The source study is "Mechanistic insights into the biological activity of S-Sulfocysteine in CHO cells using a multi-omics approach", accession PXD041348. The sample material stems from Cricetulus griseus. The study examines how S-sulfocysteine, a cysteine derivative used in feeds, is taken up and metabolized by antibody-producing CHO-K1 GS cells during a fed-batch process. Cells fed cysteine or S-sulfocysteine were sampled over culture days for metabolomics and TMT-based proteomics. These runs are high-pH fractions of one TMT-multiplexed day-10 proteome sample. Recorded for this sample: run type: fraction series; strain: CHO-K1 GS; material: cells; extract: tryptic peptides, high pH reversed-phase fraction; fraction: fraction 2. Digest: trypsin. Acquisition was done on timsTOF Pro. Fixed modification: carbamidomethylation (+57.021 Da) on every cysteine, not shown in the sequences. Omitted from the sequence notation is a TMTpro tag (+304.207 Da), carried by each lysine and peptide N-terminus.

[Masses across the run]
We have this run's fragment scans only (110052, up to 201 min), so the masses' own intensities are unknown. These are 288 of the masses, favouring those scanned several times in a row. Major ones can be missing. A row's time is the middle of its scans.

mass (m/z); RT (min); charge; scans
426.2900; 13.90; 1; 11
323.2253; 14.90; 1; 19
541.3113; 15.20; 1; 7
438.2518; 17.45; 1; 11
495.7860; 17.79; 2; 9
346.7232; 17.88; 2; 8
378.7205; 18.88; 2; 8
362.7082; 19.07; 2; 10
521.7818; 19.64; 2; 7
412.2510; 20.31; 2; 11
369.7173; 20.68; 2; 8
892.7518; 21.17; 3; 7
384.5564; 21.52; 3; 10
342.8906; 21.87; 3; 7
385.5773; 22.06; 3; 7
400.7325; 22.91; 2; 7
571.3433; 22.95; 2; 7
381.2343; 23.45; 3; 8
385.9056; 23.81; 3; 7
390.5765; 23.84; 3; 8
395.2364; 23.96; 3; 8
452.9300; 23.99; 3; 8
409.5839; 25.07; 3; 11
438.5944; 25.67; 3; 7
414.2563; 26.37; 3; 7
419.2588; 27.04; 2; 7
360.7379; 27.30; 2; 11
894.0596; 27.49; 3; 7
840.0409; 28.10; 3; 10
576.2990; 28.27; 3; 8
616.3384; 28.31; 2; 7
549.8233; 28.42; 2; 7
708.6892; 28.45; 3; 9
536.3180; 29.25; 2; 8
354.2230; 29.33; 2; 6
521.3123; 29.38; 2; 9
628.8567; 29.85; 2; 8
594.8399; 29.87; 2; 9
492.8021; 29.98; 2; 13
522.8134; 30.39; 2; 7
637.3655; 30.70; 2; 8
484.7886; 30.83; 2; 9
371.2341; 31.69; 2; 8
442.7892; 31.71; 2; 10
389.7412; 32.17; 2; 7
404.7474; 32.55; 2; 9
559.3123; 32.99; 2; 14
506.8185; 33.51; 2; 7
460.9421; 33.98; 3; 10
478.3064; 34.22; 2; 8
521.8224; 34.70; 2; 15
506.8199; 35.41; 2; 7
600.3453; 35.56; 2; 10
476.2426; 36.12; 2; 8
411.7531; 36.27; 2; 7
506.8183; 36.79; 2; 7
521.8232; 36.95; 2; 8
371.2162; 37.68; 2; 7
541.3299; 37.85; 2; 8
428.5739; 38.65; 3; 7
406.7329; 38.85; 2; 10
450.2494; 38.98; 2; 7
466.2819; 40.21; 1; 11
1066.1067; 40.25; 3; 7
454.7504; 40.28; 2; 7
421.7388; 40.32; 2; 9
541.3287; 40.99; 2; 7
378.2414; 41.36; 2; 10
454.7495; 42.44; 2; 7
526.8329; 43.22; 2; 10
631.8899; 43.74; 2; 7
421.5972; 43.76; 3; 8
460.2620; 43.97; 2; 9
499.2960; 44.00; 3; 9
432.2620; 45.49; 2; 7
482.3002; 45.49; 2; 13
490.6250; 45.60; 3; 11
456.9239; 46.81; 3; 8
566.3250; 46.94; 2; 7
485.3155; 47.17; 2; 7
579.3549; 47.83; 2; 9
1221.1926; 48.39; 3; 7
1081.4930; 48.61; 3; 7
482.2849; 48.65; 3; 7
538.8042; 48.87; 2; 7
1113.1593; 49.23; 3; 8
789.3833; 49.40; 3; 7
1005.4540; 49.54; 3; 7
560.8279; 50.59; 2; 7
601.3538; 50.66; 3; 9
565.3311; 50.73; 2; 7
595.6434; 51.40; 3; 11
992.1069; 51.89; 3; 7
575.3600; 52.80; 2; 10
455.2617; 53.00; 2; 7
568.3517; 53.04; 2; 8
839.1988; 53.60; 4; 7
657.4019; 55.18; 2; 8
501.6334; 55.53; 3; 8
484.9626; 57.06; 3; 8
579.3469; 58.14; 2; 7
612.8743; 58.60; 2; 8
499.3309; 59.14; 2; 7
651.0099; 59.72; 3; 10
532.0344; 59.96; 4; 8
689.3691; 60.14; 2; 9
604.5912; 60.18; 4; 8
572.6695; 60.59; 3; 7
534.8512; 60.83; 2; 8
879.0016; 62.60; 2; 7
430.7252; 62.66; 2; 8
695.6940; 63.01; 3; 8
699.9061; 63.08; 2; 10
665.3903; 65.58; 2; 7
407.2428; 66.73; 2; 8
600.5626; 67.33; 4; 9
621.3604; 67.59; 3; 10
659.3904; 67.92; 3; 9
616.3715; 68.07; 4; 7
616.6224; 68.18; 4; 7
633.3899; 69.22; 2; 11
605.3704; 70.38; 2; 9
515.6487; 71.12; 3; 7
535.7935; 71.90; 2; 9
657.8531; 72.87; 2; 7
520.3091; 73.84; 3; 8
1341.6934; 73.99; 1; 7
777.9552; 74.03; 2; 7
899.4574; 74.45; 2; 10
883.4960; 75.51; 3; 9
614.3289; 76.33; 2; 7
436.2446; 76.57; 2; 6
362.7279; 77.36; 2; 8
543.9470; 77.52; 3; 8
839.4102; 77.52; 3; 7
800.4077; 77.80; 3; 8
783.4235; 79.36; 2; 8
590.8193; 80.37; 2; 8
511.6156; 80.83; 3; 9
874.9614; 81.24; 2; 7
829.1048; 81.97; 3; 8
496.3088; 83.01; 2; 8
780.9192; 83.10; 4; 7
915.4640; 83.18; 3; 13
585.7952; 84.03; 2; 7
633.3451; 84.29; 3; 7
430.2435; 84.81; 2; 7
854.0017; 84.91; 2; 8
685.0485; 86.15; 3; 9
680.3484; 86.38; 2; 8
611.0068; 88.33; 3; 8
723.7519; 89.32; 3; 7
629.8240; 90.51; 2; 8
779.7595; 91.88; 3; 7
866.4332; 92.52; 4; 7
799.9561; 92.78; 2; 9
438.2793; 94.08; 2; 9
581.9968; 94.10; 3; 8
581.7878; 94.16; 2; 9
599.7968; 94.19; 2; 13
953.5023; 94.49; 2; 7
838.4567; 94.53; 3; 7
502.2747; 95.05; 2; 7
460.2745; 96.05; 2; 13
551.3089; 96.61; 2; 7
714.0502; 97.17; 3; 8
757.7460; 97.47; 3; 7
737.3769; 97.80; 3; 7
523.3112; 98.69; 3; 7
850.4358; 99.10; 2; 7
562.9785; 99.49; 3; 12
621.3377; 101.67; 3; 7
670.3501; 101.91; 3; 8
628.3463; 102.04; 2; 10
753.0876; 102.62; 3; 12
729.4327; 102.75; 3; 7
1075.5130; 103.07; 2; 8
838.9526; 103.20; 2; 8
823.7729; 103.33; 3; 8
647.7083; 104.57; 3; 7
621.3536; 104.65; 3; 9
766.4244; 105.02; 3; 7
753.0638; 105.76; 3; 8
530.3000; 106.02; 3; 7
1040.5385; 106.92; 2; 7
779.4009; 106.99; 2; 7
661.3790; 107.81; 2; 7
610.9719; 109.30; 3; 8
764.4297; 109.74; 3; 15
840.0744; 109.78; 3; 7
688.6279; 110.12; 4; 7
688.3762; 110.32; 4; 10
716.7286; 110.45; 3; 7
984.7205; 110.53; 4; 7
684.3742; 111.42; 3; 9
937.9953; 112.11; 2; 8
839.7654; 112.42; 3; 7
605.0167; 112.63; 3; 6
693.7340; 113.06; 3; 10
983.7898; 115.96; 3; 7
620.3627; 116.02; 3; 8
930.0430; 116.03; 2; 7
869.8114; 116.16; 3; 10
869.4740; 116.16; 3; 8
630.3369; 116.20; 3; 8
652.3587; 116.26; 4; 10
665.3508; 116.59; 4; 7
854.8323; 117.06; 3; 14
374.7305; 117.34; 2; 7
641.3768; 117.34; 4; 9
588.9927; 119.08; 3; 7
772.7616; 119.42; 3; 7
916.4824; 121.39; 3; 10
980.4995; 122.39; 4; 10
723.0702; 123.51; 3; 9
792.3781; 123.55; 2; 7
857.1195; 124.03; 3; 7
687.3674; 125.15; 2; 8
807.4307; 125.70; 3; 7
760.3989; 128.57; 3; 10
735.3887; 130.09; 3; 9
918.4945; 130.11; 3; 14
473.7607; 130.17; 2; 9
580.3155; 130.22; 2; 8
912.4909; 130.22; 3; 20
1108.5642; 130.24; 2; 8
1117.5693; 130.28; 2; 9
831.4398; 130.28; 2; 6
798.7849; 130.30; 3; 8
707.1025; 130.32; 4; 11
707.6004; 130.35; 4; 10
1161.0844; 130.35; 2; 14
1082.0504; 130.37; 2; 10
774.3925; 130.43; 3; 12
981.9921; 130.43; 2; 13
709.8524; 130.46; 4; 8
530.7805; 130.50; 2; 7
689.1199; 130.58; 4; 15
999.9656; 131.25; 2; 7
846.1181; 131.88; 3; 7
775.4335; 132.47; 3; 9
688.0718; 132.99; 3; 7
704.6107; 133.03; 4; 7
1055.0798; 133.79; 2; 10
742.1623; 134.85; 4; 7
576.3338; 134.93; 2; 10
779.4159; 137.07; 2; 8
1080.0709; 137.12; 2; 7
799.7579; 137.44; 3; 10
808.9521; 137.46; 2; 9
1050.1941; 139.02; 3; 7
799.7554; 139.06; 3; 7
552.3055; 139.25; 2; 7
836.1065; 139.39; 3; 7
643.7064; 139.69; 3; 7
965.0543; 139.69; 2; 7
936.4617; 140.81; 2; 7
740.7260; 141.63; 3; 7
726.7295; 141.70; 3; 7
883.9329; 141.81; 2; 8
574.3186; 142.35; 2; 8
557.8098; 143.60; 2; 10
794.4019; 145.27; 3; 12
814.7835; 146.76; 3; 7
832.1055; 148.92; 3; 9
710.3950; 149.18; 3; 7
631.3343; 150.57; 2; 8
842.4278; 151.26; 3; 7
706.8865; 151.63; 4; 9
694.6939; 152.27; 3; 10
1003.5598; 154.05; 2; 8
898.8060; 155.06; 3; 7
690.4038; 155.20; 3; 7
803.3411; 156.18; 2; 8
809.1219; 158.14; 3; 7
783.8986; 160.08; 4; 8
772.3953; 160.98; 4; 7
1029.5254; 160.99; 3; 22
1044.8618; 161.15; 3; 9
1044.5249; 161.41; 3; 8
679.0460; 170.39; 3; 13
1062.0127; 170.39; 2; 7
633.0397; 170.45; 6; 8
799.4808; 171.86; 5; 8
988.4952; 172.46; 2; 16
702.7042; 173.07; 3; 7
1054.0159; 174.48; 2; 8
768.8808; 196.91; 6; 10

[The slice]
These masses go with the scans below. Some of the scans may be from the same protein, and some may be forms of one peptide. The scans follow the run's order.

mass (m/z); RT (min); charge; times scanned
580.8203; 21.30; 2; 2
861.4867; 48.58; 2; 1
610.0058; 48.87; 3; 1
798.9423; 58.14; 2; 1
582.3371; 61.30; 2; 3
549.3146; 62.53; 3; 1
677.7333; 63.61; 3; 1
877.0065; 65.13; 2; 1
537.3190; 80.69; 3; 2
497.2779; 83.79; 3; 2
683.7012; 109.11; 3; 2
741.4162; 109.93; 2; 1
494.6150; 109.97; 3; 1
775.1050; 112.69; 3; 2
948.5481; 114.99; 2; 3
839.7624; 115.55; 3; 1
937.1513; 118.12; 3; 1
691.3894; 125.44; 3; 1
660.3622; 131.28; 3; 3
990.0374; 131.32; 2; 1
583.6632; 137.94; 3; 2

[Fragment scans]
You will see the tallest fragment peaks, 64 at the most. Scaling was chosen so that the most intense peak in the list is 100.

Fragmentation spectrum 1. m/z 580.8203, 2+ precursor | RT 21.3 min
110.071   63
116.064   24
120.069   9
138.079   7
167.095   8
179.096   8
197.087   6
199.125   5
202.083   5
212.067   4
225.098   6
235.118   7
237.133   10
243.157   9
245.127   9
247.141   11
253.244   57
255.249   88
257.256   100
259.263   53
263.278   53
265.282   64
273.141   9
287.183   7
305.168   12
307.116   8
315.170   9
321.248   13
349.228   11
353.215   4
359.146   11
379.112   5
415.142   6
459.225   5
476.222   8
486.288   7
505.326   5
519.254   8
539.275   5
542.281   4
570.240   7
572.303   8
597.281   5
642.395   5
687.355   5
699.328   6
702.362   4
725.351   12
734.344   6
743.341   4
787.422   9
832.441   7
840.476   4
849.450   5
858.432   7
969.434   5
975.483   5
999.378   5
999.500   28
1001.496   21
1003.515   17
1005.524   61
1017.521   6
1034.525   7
Explained peaks:
- y4+, 519.254
- y6+ +SH, 743.341
- b2+ +LS, 505.326
- b3+ +H, 642.395
- parent-NH3++, 572.303
- imm. H, 110.071
Peptide candidates:
  LSHSQER	moderate, 80%
From: Nucleoprotein TPR (Tpr, A0A8C2MUJ2), if the peptide is right

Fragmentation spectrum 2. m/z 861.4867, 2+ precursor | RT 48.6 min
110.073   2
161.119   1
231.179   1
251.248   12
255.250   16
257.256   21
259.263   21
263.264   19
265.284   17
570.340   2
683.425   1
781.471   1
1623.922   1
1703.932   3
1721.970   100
Explained peaks:
- y4+, 781.471
- b2+ +QH, 570.340
- b3+ +L, 683.425
- parent+, 1721.970
- imm. H, 110.073
Peptide candidates:
  QHLEETTQK	high, 90%
From: Nucleoprotein TPR (Tpr, A0A8C2MUJ2)

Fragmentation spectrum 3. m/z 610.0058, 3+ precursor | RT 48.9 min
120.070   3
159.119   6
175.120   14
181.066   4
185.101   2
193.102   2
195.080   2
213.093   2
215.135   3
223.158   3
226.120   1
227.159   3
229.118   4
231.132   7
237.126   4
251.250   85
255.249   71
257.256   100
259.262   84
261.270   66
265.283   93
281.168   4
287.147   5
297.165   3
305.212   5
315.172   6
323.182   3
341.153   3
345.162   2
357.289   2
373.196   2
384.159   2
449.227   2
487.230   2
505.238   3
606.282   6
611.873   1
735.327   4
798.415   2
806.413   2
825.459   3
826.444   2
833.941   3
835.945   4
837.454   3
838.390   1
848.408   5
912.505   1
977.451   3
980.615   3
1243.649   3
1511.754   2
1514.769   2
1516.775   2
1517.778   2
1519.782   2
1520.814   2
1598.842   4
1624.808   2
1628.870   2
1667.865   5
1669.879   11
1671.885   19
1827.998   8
Explained peaks:
- y1+ +R, 175.120
- y4+ +SQD, 505.238
- y5+ +T, 606.282
- y6+ +E, 735.327
- y7+ +L, 848.408
- y8+ +E, 977.451
- b3+ +NKE, 980.615
- b5++ +LE, 611.873
- y4-H2O+, 487.230
- parent+, 1827.998
Peptide candidates:
  NKELETSQDR	high, 90%
From: Nucleoprotein TPR (Tpr, A0A8C2MUJ2)

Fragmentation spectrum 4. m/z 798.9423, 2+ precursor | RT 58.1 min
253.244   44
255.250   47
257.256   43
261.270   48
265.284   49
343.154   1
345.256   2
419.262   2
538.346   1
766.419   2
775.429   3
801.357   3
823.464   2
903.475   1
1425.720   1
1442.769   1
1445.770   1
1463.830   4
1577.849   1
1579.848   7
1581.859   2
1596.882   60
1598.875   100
Explained peaks:
- b1+ +N, 419.262
- b5+, 775.429
- b6+ +Q, 903.475
- b8+ +QK, 1463.830
- parent+, 1596.882
Peptide candidates:
  NGALDQQKD	moderate, 65%
From: Nucleoprotein TPR (Tpr, A0A8C2MUJ2), if the peptide is right

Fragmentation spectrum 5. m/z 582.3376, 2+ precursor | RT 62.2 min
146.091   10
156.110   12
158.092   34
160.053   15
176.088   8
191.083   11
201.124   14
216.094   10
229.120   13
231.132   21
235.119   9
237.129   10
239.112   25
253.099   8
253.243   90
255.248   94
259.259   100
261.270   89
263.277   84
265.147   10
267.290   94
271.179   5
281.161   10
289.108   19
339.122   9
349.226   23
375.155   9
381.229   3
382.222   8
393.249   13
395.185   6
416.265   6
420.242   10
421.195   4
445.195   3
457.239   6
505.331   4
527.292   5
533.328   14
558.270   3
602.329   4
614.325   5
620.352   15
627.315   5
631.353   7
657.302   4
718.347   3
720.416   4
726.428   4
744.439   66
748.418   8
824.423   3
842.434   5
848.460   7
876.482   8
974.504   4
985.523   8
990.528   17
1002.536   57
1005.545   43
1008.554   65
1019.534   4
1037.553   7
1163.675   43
Explained peaks:
- y3+ +QIR, 416.265
- y5+ +SQ, 631.353
- y6+ +L, 744.439
- b1+ +D, 420.242
- b2+ +L, 533.328
- b3+ +S, 620.352
- b4+ +Q, 748.418
- b5+ +Q, 876.482
- y1-NH3+, 158.092
- y2-NH3+, 271.179
- y4-NH3+, 527.292
- y5-NH3+, 614.325
- y6-H2O+, 726.428
- a2+, 505.331
- parent+, 1163.675
Peptide candidates:
  DLSQQIR	high, 90%
From: Nucleoprotein TPR (Tpr, A0A8C2MUJ2)

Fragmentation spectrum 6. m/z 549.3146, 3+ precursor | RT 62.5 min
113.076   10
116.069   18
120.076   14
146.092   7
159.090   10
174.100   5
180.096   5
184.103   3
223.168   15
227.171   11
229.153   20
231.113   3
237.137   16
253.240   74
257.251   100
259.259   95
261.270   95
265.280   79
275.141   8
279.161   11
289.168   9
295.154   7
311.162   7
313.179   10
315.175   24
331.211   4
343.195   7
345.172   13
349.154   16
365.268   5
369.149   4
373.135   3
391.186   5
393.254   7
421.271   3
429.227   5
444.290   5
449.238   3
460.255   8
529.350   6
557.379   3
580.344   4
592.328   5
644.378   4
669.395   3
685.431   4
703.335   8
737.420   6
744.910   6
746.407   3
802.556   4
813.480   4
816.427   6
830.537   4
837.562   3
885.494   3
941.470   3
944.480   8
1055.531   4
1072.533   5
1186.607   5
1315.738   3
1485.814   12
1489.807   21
Explained peaks:
- y3+ +VGR, 331.211
- y4+ +E, 460.255
- y5++ +E, 295.154
- y6+ +N, 703.335
- y7+ +L, 816.427
- y8+ +Q, 944.480
- y9+ +Q, 1072.533
- b4+, 830.537
- b8+, 1315.738
- y9-NH3+, 1055.531
- b2-NH3+, 557.379
- b3-NH3+, 685.431
Peptide candidates:
  RIQQLNEEVGR	high, 90%
From: Nucleoprotein TPR (Tpr, A0A8C2MUJ2)

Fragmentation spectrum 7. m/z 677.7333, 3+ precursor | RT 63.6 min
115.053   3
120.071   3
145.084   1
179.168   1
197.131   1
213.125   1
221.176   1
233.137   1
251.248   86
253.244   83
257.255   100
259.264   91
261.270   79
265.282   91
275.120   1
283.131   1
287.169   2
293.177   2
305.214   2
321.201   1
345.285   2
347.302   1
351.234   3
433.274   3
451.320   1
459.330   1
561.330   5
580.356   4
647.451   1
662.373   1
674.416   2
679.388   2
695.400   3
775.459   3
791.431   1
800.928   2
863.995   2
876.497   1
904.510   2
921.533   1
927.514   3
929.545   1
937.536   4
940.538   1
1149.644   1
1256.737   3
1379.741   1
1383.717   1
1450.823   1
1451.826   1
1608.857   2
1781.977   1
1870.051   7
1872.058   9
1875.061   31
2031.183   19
Explained peaks:
- y1+ +K, 451.320
- y2+ +E, 580.356
- y3+ +D, 695.400
- y5+ +EK, 1256.737
- y6++ +T, 679.388
- b1+ +Q, 433.274
- b2+ +Q, 561.330
- b3+ +I, 674.416
- b4+ +T, 775.459
- b5+ +E, 904.510
- b7+ +KD, 1451.826
- parent+, 2031.183
- tag ion, 305.214
Peptide candidates:
  QQITEKDEK	high, 90%
From: Nucleoprotein TPR (Tpr, A0A8C2MUJ2)

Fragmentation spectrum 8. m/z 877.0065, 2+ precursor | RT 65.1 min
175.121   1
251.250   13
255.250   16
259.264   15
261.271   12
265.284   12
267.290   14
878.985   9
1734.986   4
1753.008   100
Explained peaks:
- y1+ +R, 175.121
- parent+, 1753.008
Peptide candidates:
  KLENEVEQR	low, 60%
From: Nucleoprotein TPR (Tpr, A0A8C2MUJ2), if the peptide is right

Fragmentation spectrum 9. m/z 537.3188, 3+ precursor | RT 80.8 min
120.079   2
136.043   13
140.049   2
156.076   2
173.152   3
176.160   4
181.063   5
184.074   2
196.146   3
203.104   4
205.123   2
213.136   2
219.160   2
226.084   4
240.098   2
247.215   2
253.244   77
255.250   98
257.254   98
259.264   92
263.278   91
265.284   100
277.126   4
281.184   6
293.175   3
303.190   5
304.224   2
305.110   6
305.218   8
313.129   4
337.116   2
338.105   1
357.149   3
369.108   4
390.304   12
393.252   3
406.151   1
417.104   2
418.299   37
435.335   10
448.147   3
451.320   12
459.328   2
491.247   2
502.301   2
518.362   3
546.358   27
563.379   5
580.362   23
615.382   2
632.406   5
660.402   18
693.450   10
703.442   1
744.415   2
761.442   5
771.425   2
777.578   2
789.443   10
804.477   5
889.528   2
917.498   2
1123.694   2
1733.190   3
Explained peaks:
- y1+ +K, 451.320
- y2+ +E, 580.362
- y3+ +L, 693.450
- b1+ +L, 418.299
- b2+ +Q, 546.358
- b3+ +N, 660.402
- b4+ +E, 789.443
- b5+ +Q, 917.498
- y4-NH3+, 804.477
- a1+, 390.304
- a2+, 518.362
- a3+, 632.406
Peptide candidates:
  LQNEQLEK	very high, 99%
From: Nucleoprotein TPR (Tpr, A0A8C2MUJ2)

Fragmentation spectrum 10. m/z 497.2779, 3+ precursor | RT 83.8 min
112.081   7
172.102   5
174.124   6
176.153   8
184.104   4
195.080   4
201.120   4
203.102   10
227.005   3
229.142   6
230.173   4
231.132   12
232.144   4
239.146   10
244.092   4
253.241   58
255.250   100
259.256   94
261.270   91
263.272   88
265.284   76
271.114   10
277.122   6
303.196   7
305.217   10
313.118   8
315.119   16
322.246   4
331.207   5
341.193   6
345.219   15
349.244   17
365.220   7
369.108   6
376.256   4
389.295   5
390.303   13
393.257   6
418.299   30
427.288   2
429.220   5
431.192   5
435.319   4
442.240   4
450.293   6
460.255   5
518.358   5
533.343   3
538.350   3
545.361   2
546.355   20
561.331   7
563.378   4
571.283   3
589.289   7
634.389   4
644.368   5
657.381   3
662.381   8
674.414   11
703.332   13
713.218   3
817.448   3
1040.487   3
Against scan 6, the neutral mass is about 156.11 Da lighter. Shared peaks include that scan's y3+, y4+ and y6+. Shifted by that mass: that scan's b4+ to 674.414 (b3+ here).
Explained peaks:
- y2+ +GR, 232.144
- y3+ +V, 331.207
- y4+ +E, 460.255
- y5+ +E, 589.289
- y6+ +N, 703.332
- b1+ +I, 418.299
- b2+ +Q, 546.355
- b3+ +Q, 674.414
- y4-H2O+, 442.240
- y5-H2O+, 571.283
- b3-NH3+, 657.381
- a1+, 390.303
- a2+, 518.358
Peptide candidates:
  IQQLNEEVGR	high, 90%
From: Nucleoprotein TPR (Tpr, A0A8C2MUJ2)

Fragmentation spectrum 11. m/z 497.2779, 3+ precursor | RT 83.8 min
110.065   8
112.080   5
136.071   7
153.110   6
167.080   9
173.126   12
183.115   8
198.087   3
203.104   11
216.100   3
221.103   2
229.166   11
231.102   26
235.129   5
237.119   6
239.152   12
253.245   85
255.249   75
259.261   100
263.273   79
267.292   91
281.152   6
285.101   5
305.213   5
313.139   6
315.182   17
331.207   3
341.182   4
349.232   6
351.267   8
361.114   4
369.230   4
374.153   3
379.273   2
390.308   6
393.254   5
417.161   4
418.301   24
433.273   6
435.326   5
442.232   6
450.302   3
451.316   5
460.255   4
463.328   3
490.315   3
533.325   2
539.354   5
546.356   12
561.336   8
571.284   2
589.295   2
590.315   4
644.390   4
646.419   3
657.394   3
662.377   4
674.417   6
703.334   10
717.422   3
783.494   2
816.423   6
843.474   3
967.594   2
The same precursor as scan 10 and at about the same time. Recurring here: scan 10's b1+, b2+, b3+, y3+, y4+, y5+ and y6+.
Explained peaks:
- y3+ +VGR, 331.207
- y4+ +E, 460.255
- y5+ +E, 589.295
- y6+ +N, 703.334
- y7+ +L, 816.423
- b1+ +I, 418.301
- b2+ +Q, 546.356
- b3+ +Q, 674.417
- y5-H2O+, 571.284
- b3-NH3+, 657.394
- a1+, 390.308
- a3+, 646.419
- tag ion, 305.213
Peptide candidates:
  IQQLNEEVGR	high, 90%
From: Nucleoprotein TPR (Tpr, A0A8C2MUJ2)

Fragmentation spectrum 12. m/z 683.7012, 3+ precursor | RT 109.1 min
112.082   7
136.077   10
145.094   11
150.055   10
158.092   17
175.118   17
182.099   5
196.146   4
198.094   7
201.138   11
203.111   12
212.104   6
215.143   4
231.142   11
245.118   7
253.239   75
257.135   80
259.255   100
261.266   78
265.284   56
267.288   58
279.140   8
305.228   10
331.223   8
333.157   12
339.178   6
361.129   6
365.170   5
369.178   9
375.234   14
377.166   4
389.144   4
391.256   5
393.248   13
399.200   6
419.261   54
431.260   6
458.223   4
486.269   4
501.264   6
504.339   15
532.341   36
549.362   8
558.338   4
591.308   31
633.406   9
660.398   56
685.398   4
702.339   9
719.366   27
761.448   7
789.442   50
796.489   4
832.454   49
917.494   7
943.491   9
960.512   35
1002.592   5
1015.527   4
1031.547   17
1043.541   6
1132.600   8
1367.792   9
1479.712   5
Explained peaks:
- y1+ +R, 175.118
- y3+ +LS, 375.234
- y5+ +SE, 591.308
- y6+ +Q, 719.366
- y7+ +L, 832.454
- y8+ +Q, 960.512
- y9+ +A, 1031.547
- y10+ +T, 1132.600
- b1+ +N, 419.261
- b2+ +L, 532.341
- b3+ +Q, 660.398
- b4+ +E, 789.442
- b5+ +Q, 917.494
- y1-NH3+, 158.092
- y4-H2O+, 486.269
- y6-NH3+, 702.339
- y8-NH3+, 943.491
- a1+, 391.256
- a2+, 504.339
- a4+, 761.448
- LQSE internal, 458.223
Peptide candidates:
  NLQEQTAQLQSELSR	very high, 99%
From: Nucleoprotein TPR (Tpr, A0A8C2MUJ2)

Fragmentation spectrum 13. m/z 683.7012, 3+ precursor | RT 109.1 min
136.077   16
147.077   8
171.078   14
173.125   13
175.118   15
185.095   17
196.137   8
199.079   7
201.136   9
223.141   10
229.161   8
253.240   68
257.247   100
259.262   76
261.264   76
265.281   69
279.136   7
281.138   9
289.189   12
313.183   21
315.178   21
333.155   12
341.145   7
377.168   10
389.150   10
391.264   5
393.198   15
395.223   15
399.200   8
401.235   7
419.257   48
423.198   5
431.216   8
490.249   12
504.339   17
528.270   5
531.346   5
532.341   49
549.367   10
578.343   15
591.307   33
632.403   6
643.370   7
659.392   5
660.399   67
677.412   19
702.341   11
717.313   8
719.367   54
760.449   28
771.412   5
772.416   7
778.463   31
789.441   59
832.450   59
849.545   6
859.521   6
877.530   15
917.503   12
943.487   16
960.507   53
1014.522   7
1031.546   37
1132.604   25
The same precursor as scan 12 and at about the same time. Recurring here: scan 12's b5+, y1+, y5+, y6+, y7+, y8+, y9+ and y10+.
Explained peaks:
- y1+ +R, 175.118
- y5+, 591.307
- y6+ +Q, 719.367
- y7+ +L, 832.450
- y8+ +Q, 960.507
- y9+ +A, 1031.546
- y10+ +T, 1132.604
- b1+ +N, 419.257
- b2+ +L, 532.341
- b3+ +Q, 660.399
- b4+ +E, 789.441
- b5+ +Q, 917.503
- y6-NH3+, 702.341
- y8-NH3+, 943.487
- y9-NH3+, 1014.522
- b3-NH3+, 643.370
- b4-NH3+, 772.416
- a1+, 391.264
- a3+, 632.403
Peptide candidates:
  NLQEQTAQLQSELSR	very high, 99%
From: Nucleoprotein TPR (Tpr, A0A8C2MUJ2)

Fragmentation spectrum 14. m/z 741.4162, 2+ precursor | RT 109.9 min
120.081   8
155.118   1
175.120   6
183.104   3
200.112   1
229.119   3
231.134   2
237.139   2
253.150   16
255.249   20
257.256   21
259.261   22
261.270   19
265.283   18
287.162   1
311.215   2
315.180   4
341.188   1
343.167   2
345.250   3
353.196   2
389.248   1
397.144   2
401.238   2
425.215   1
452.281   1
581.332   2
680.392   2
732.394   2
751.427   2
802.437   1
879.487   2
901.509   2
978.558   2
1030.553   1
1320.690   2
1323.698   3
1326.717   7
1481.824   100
Explained peaks:
- y1+ +R, 175.120
- y7+, 802.437
- y8+ +V, 901.509
- y9+ +E, 1030.553
- b1+ +F, 452.281
- b2+ +E, 581.332
- b3+ +V, 680.392
- b4+ +A, 751.427
- b5+ +Q, 879.487
- b6+ +V, 978.558
- parent+, 1481.824
- imm. F, 120.081
Peptide candidates:
  FEVAQVESLR	high, 90%
From: Nucleoprotein TPR (Tpr, A0A8C2MUJ2)

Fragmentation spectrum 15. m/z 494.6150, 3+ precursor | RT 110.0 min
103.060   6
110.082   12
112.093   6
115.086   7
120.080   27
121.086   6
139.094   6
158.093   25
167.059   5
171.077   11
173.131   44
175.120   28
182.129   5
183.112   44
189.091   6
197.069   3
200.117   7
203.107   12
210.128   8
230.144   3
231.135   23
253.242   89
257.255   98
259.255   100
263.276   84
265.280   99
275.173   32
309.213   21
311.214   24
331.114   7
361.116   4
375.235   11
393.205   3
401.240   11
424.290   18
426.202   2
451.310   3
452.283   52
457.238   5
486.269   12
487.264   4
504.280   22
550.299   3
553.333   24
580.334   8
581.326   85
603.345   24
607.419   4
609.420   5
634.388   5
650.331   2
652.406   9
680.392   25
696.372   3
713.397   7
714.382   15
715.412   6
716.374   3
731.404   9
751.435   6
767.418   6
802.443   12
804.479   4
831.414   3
Same neutral mass as scan 14, in a different charge state and at about the same time. The peaks in common include scan 14's b1+, b2+, b3+, b4+, y1+ and y7+.
Explained peaks:
- y1+ +R, 175.120
- y3+ +SL, 375.235
- y4+ +E, 504.280
- y5+ +V, 603.345
- y6+ +Q, 731.404
- y7+ +A, 802.443
- b1+ +F, 452.283
- b2+ +E, 581.326
- b3+ +V, 680.392
- b4+ +A, 751.435
- y1-NH3+, 158.093
- y4-H2O+, 486.269
- y6-H2O+, 713.397
- y6-NH3+, 714.382
- a1+, 424.290
- a2+, 553.333
- a3+, 652.406
- imm. F, 120.080
Peptide candidates:
  FEVAQVESLR	very high, 99%
From: Nucleoprotein TPR (Tpr, A0A8C2MUJ2)

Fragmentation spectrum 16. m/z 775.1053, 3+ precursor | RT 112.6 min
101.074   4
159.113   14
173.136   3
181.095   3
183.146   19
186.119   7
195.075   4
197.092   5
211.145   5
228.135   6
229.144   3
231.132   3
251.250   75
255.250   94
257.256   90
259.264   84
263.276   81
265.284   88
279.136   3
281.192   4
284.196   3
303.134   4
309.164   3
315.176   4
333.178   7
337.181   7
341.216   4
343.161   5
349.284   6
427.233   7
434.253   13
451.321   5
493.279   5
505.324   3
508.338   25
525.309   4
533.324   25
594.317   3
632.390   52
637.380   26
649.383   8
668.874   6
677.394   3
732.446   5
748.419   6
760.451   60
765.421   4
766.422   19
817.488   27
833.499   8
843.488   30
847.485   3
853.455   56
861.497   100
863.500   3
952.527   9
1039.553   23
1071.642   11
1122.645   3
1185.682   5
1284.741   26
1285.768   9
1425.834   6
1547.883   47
Explained peaks:
- y1+ +K, 451.321
- y2+ +G, 508.338
- y3+ +E, 637.380
- y4+ +E, 766.422
- y5+ +S, 853.455
- y5++, 427.233
- y6+ +V, 952.527
- y7+ +S, 1039.553
- b1+ +E, 434.253
- b2+ +V, 533.324
- b3+ +V, 632.390
- b4+ +Q, 760.451
- b5+ +T, 861.497
- b7+ +PL, 1071.642
- b8+ +N, 1185.682
- b9+ +V, 1284.741
- y4-H2O+, 748.419
- b5-H2O+, 843.488
- a2+, 505.324
- a5+, 833.499
Peptide candidates:
  EVVQTPLNVSVSEEGK	very high, 99%
From: Nucleoprotein TPR (Tpr, A0A8C2MUJ2)

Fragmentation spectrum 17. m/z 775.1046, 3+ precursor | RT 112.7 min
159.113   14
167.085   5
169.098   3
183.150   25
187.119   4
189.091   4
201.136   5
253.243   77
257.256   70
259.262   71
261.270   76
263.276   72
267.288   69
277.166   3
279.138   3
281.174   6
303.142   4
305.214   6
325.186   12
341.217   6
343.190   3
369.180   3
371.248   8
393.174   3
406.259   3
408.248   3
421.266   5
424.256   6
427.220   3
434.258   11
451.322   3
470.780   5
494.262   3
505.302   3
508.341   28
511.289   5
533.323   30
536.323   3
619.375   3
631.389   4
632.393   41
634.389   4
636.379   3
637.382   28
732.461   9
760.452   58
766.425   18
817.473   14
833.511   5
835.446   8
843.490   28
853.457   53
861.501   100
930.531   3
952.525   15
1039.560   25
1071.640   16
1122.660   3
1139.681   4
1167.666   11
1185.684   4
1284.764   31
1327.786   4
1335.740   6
Same precursor as scan 16 and at about the same time. The peaks in common include scan 16's b8+, y1+, y2+, y3+, y4+, y5+, y6+ and y7+.
Explained peaks:
- y1+ +K, 451.322
- y2+ +G, 508.341
- y3+ +E, 637.382
- y4+ +E, 766.425
- y5+ +S, 853.457
- y6+ +V, 952.525
- y7+ +S, 1039.560
- b1+ +E, 434.258
- b2+ +V, 533.323
- b3+ +V, 632.393
- b4+ +Q, 760.452
- b5+ +T, 861.501
- b7+ +PL, 1071.640
- b8+ +N, 1185.684
- y3-H2O+, 619.375
- y5-H2O+, 835.446
- b5-H2O+, 843.490
- b8-H2O+, 1167.666
- a1+, 406.259
- a4+, 732.461
- PLN internal, 325.186
- PLNV internal, 424.256
- PLNVS internal, 511.289
- tag ion, 305.214
Peptide candidates:
  EVVQTPLNVSVSEEGK	very high, 99%
From: Nucleoprotein TPR (Tpr, A0A8C2MUJ2)

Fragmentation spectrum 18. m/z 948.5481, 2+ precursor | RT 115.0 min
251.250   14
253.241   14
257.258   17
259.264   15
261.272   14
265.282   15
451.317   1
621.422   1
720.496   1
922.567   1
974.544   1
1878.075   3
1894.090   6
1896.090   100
Explained peaks:
- y1+ +K, 451.317
- y3+ +AV, 621.422
- y4+ +V, 720.496
- b6+, 974.544
- parent+, 1896.090
Peptide candidates:
  LDELQASDVAVK	high, 90%
From: Nucleoprotein TPR (Tpr, A0A8C2MUJ2)

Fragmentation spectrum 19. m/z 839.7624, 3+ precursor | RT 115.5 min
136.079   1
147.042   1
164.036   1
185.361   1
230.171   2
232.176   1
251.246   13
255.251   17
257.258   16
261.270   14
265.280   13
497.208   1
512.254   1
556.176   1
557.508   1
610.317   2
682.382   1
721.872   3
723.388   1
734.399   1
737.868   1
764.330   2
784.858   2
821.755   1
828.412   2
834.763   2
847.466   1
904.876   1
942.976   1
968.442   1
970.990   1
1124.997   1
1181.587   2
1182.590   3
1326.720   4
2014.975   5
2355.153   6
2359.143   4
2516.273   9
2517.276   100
Explained peaks:
- y14++, 970.990
- b7+, 1326.720
- b10++ +DVD, 828.412
- b13+ +DLM, 2014.975
- parent+, 2517.276
Peptide candidates:
  GQSSDKDDVDDLMSQLR	high, 90%
From: Nucleoprotein TPR (Tpr, A0A8C2MUJ2)

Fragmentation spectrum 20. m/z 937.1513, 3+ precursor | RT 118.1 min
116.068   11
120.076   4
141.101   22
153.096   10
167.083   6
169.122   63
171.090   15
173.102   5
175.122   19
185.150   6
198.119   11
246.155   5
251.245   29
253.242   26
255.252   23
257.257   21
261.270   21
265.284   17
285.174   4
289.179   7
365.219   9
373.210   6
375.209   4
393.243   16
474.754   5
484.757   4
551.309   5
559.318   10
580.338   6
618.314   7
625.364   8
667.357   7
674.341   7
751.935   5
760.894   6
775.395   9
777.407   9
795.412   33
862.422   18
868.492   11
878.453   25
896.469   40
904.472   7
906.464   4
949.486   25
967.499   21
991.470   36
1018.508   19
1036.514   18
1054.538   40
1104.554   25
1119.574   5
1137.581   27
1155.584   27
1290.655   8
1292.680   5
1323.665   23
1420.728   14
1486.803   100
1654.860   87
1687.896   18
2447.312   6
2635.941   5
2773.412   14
Explained peaks:
- y1+ +R, 175.122
- y2+ +A, 246.155
- y5+ +AIE, 559.318
- y6+ +D, 674.341
- y7+ +T, 775.395
- y8+ +S, 862.422
- y9+ +E, 991.470
- y10+ +I, 1104.554
- y12+ +SV, 1290.655
- y14+ +PV, 1486.803
- y16+ +PA, 1654.860
- y17++ +T, 878.453
- b4+, 667.357
- b5+ +Q, 795.412
- b6+ +T, 896.469
- b7+ +A, 967.499
- b8+ +S, 1054.538
- b9+ +T, 1155.584
- b11+ +PA, 1323.665
- b12+ +P, 1420.728
- b5-H2O+, 777.407
- b7-H2O+, 949.486
- b8-H2O+, 1036.514
- b9-H2O+, 1137.581
- b15-H2O+, 1687.896
- PAPV internal, 365.219
Peptide candidates:
  SSTSQTASTPAPVSVIESTDAIEAR	very high, 99%
From: Nucleoprotein TPR (Tpr, A0A8C2MUJ2)

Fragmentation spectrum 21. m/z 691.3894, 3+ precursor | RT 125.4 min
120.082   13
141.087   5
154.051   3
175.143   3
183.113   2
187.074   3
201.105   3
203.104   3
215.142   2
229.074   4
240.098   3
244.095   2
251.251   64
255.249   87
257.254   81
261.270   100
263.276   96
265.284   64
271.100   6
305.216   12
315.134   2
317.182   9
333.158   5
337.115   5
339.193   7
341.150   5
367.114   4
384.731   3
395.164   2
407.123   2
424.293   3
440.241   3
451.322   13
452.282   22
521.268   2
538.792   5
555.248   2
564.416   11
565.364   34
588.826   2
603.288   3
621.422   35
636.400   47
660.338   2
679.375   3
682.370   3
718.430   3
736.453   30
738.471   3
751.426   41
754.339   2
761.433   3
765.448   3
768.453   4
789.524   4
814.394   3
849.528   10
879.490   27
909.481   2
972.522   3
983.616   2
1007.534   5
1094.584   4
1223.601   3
Explained peaks:
- y1+ +K, 451.322
- y3+ +GL, 621.422
- y4+ +D, 736.453
- y5+ +I, 849.528
- b1+ +F, 452.282
- b2+ +L, 565.364
- b3+ +A, 636.400
- b4+ +D, 751.426
- b5+ +Q, 879.490
- b6+ +Q, 1007.534
- b7+ +S, 1094.584
- b8+ +E, 1223.601
- y4-H2O+, 718.430
- y8-NH3++, 588.826
- a1+, 424.293
- imm. F, 120.082
Peptide candidates:
  FLADQQSEIDGLK	very high, 99%
From: Nucleoprotein TPR (Tpr, A0A8C2MUJ2)

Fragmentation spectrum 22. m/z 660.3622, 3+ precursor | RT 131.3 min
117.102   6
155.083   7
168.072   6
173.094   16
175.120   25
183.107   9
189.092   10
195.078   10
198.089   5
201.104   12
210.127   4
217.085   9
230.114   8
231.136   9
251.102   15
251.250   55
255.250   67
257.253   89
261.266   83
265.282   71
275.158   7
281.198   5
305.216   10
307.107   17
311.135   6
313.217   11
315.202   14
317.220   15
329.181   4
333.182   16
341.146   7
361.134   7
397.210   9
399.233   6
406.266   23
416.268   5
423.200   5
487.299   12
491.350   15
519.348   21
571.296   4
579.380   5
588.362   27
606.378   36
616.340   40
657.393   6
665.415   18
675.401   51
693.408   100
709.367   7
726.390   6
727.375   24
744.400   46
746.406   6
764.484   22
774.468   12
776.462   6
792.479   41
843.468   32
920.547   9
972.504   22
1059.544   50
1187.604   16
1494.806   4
Explained peaks:
- y1+ +R, 175.120
- y3+ +LQ, 416.268
- y4+ +A, 487.299
- y5+ +E, 616.340
- y6+ +Q, 744.400
- y7+ +V, 843.468
- y8+ +E, 972.504
- y9+ +S, 1059.544
- y10+ +Q, 1187.604
- b1+ +T, 406.266
- b2+ +L, 519.348
- b3+ +S, 606.378
- b4+ +S, 693.408
- b5+ +V, 792.479
- b6+ +Q, 920.547
- y3-NH3+, 399.233
- y6-H2O+, 726.390
- y6-NH3+, 727.375
- b3-H2O+, 588.362
- b4-H2O+, 675.401
- b5-H2O+, 774.468
- a2+, 491.350
- a4+, 665.415
- a5+, 764.484
- tag ion, 305.216
Peptide candidates:
  TLSSVQSEVQEALQR	very high, 99%
From: Nucleoprotein TPR (Tpr, A0A8C2MUJ2)

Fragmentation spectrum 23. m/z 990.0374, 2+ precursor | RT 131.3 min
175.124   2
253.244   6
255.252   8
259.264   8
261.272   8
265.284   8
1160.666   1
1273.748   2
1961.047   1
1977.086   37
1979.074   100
Explained peaks:
- parent+, 1979.074
Peptide candidates:
  TLSSVQSEVQEALQR	low, 60%
From: Nucleoprotein TPR (Tpr, A0A8C2MUJ2), if the peptide is right

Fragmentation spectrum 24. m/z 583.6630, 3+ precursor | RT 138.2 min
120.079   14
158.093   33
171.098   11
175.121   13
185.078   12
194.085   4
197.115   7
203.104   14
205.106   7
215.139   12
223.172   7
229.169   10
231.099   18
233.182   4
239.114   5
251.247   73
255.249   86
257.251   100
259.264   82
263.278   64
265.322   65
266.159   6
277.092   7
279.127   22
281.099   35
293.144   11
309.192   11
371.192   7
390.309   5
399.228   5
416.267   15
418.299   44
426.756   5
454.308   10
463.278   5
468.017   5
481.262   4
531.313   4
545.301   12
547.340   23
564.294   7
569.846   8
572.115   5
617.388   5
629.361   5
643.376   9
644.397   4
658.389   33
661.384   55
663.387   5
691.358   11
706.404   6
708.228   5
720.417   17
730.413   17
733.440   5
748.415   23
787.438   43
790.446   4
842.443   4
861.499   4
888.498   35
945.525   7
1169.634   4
Explained peaks:
- y1+ +R, 175.121
- y3+ +QL, 416.267
- y4+ +E, 545.301
- y5+ +L, 658.389
- y6+ +E, 787.438
- b1+ +L, 418.299
- b2+ +E, 547.340
- b3+ +N, 661.384
- b4+ +S, 748.415
- b5+ +L, 861.499
- y1-NH3+, 158.093
- b3-H2O+, 643.376
- b4-H2O+, 730.413
- b6-NH3+, 945.525
- a1+, 390.309
- a4+, 720.417
- LEQ internal, 371.192
Peptide candidates:
  LENSLTELEQLR	very high, 99%
From: Nucleoprotein TPR (Tpr, A0A8C2MUJ2)

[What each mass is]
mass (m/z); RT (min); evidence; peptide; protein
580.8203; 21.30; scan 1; LSHSQER (uncertain); Tpr, if the peptide is right
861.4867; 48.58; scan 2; QHLEETTQK; Tpr
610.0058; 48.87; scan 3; NKELETSQDR; Tpr
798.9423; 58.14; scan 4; NGALDQQKD (uncertain); Tpr, if the peptide is right
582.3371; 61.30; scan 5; DLSQQIR; Tpr
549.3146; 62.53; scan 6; RIQQLNEEVGR; Tpr
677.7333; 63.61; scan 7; QQITEKDEK; Tpr
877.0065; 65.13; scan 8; KLENEVEQR (uncertain); Tpr, if the peptide is right
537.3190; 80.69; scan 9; LQNEQLEK; Tpr
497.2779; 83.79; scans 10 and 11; IQQLNEEVGR; Tpr
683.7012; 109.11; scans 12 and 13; NLQEQTAQLQSELSR; Tpr
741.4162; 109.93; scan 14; FEVAQVESLR; Tpr
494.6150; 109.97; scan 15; FEVAQVESLR; Tpr
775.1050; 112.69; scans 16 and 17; EVVQTPLNVSVSEEGK; Tpr
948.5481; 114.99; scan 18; LDELQASDVAVK; Tpr
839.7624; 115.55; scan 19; GQSSDKDDVDDLMSQLR; Tpr
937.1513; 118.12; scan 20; SSTSQTASTPAPVSVIESTDAIEAR; Tpr
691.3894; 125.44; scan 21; FLADQQSEIDGLK; Tpr
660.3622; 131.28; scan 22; TLSSVQSEVQEALQR; Tpr
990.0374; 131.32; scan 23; TLSSVQSEVQEALQR (uncertain); Tpr, if the peptide is right
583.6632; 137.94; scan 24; LENSLTELEQLR; Tpr

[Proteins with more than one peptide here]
- Scans 2, 3, 5, 6, 7, 9, 10, 11, 12, 13, 14, 15, 16, 17, 18, 19, 20, 21, 22 and 24: 16 peptides of Nucleoprotein TPR (Tpr, A0A8C2MUJ2). These scans cover residues 98-110, 166-175, 236-247, 565-571, 653-664, 715-739, 762-769, 996-1012, 1109-1123, 1181-1189, 1246-1261, 1284-1293, 1437-1447, 1583-1597 and 1614-1622 of its 2431 residues. Scans 1, 4, 8 and 23 may belong here too.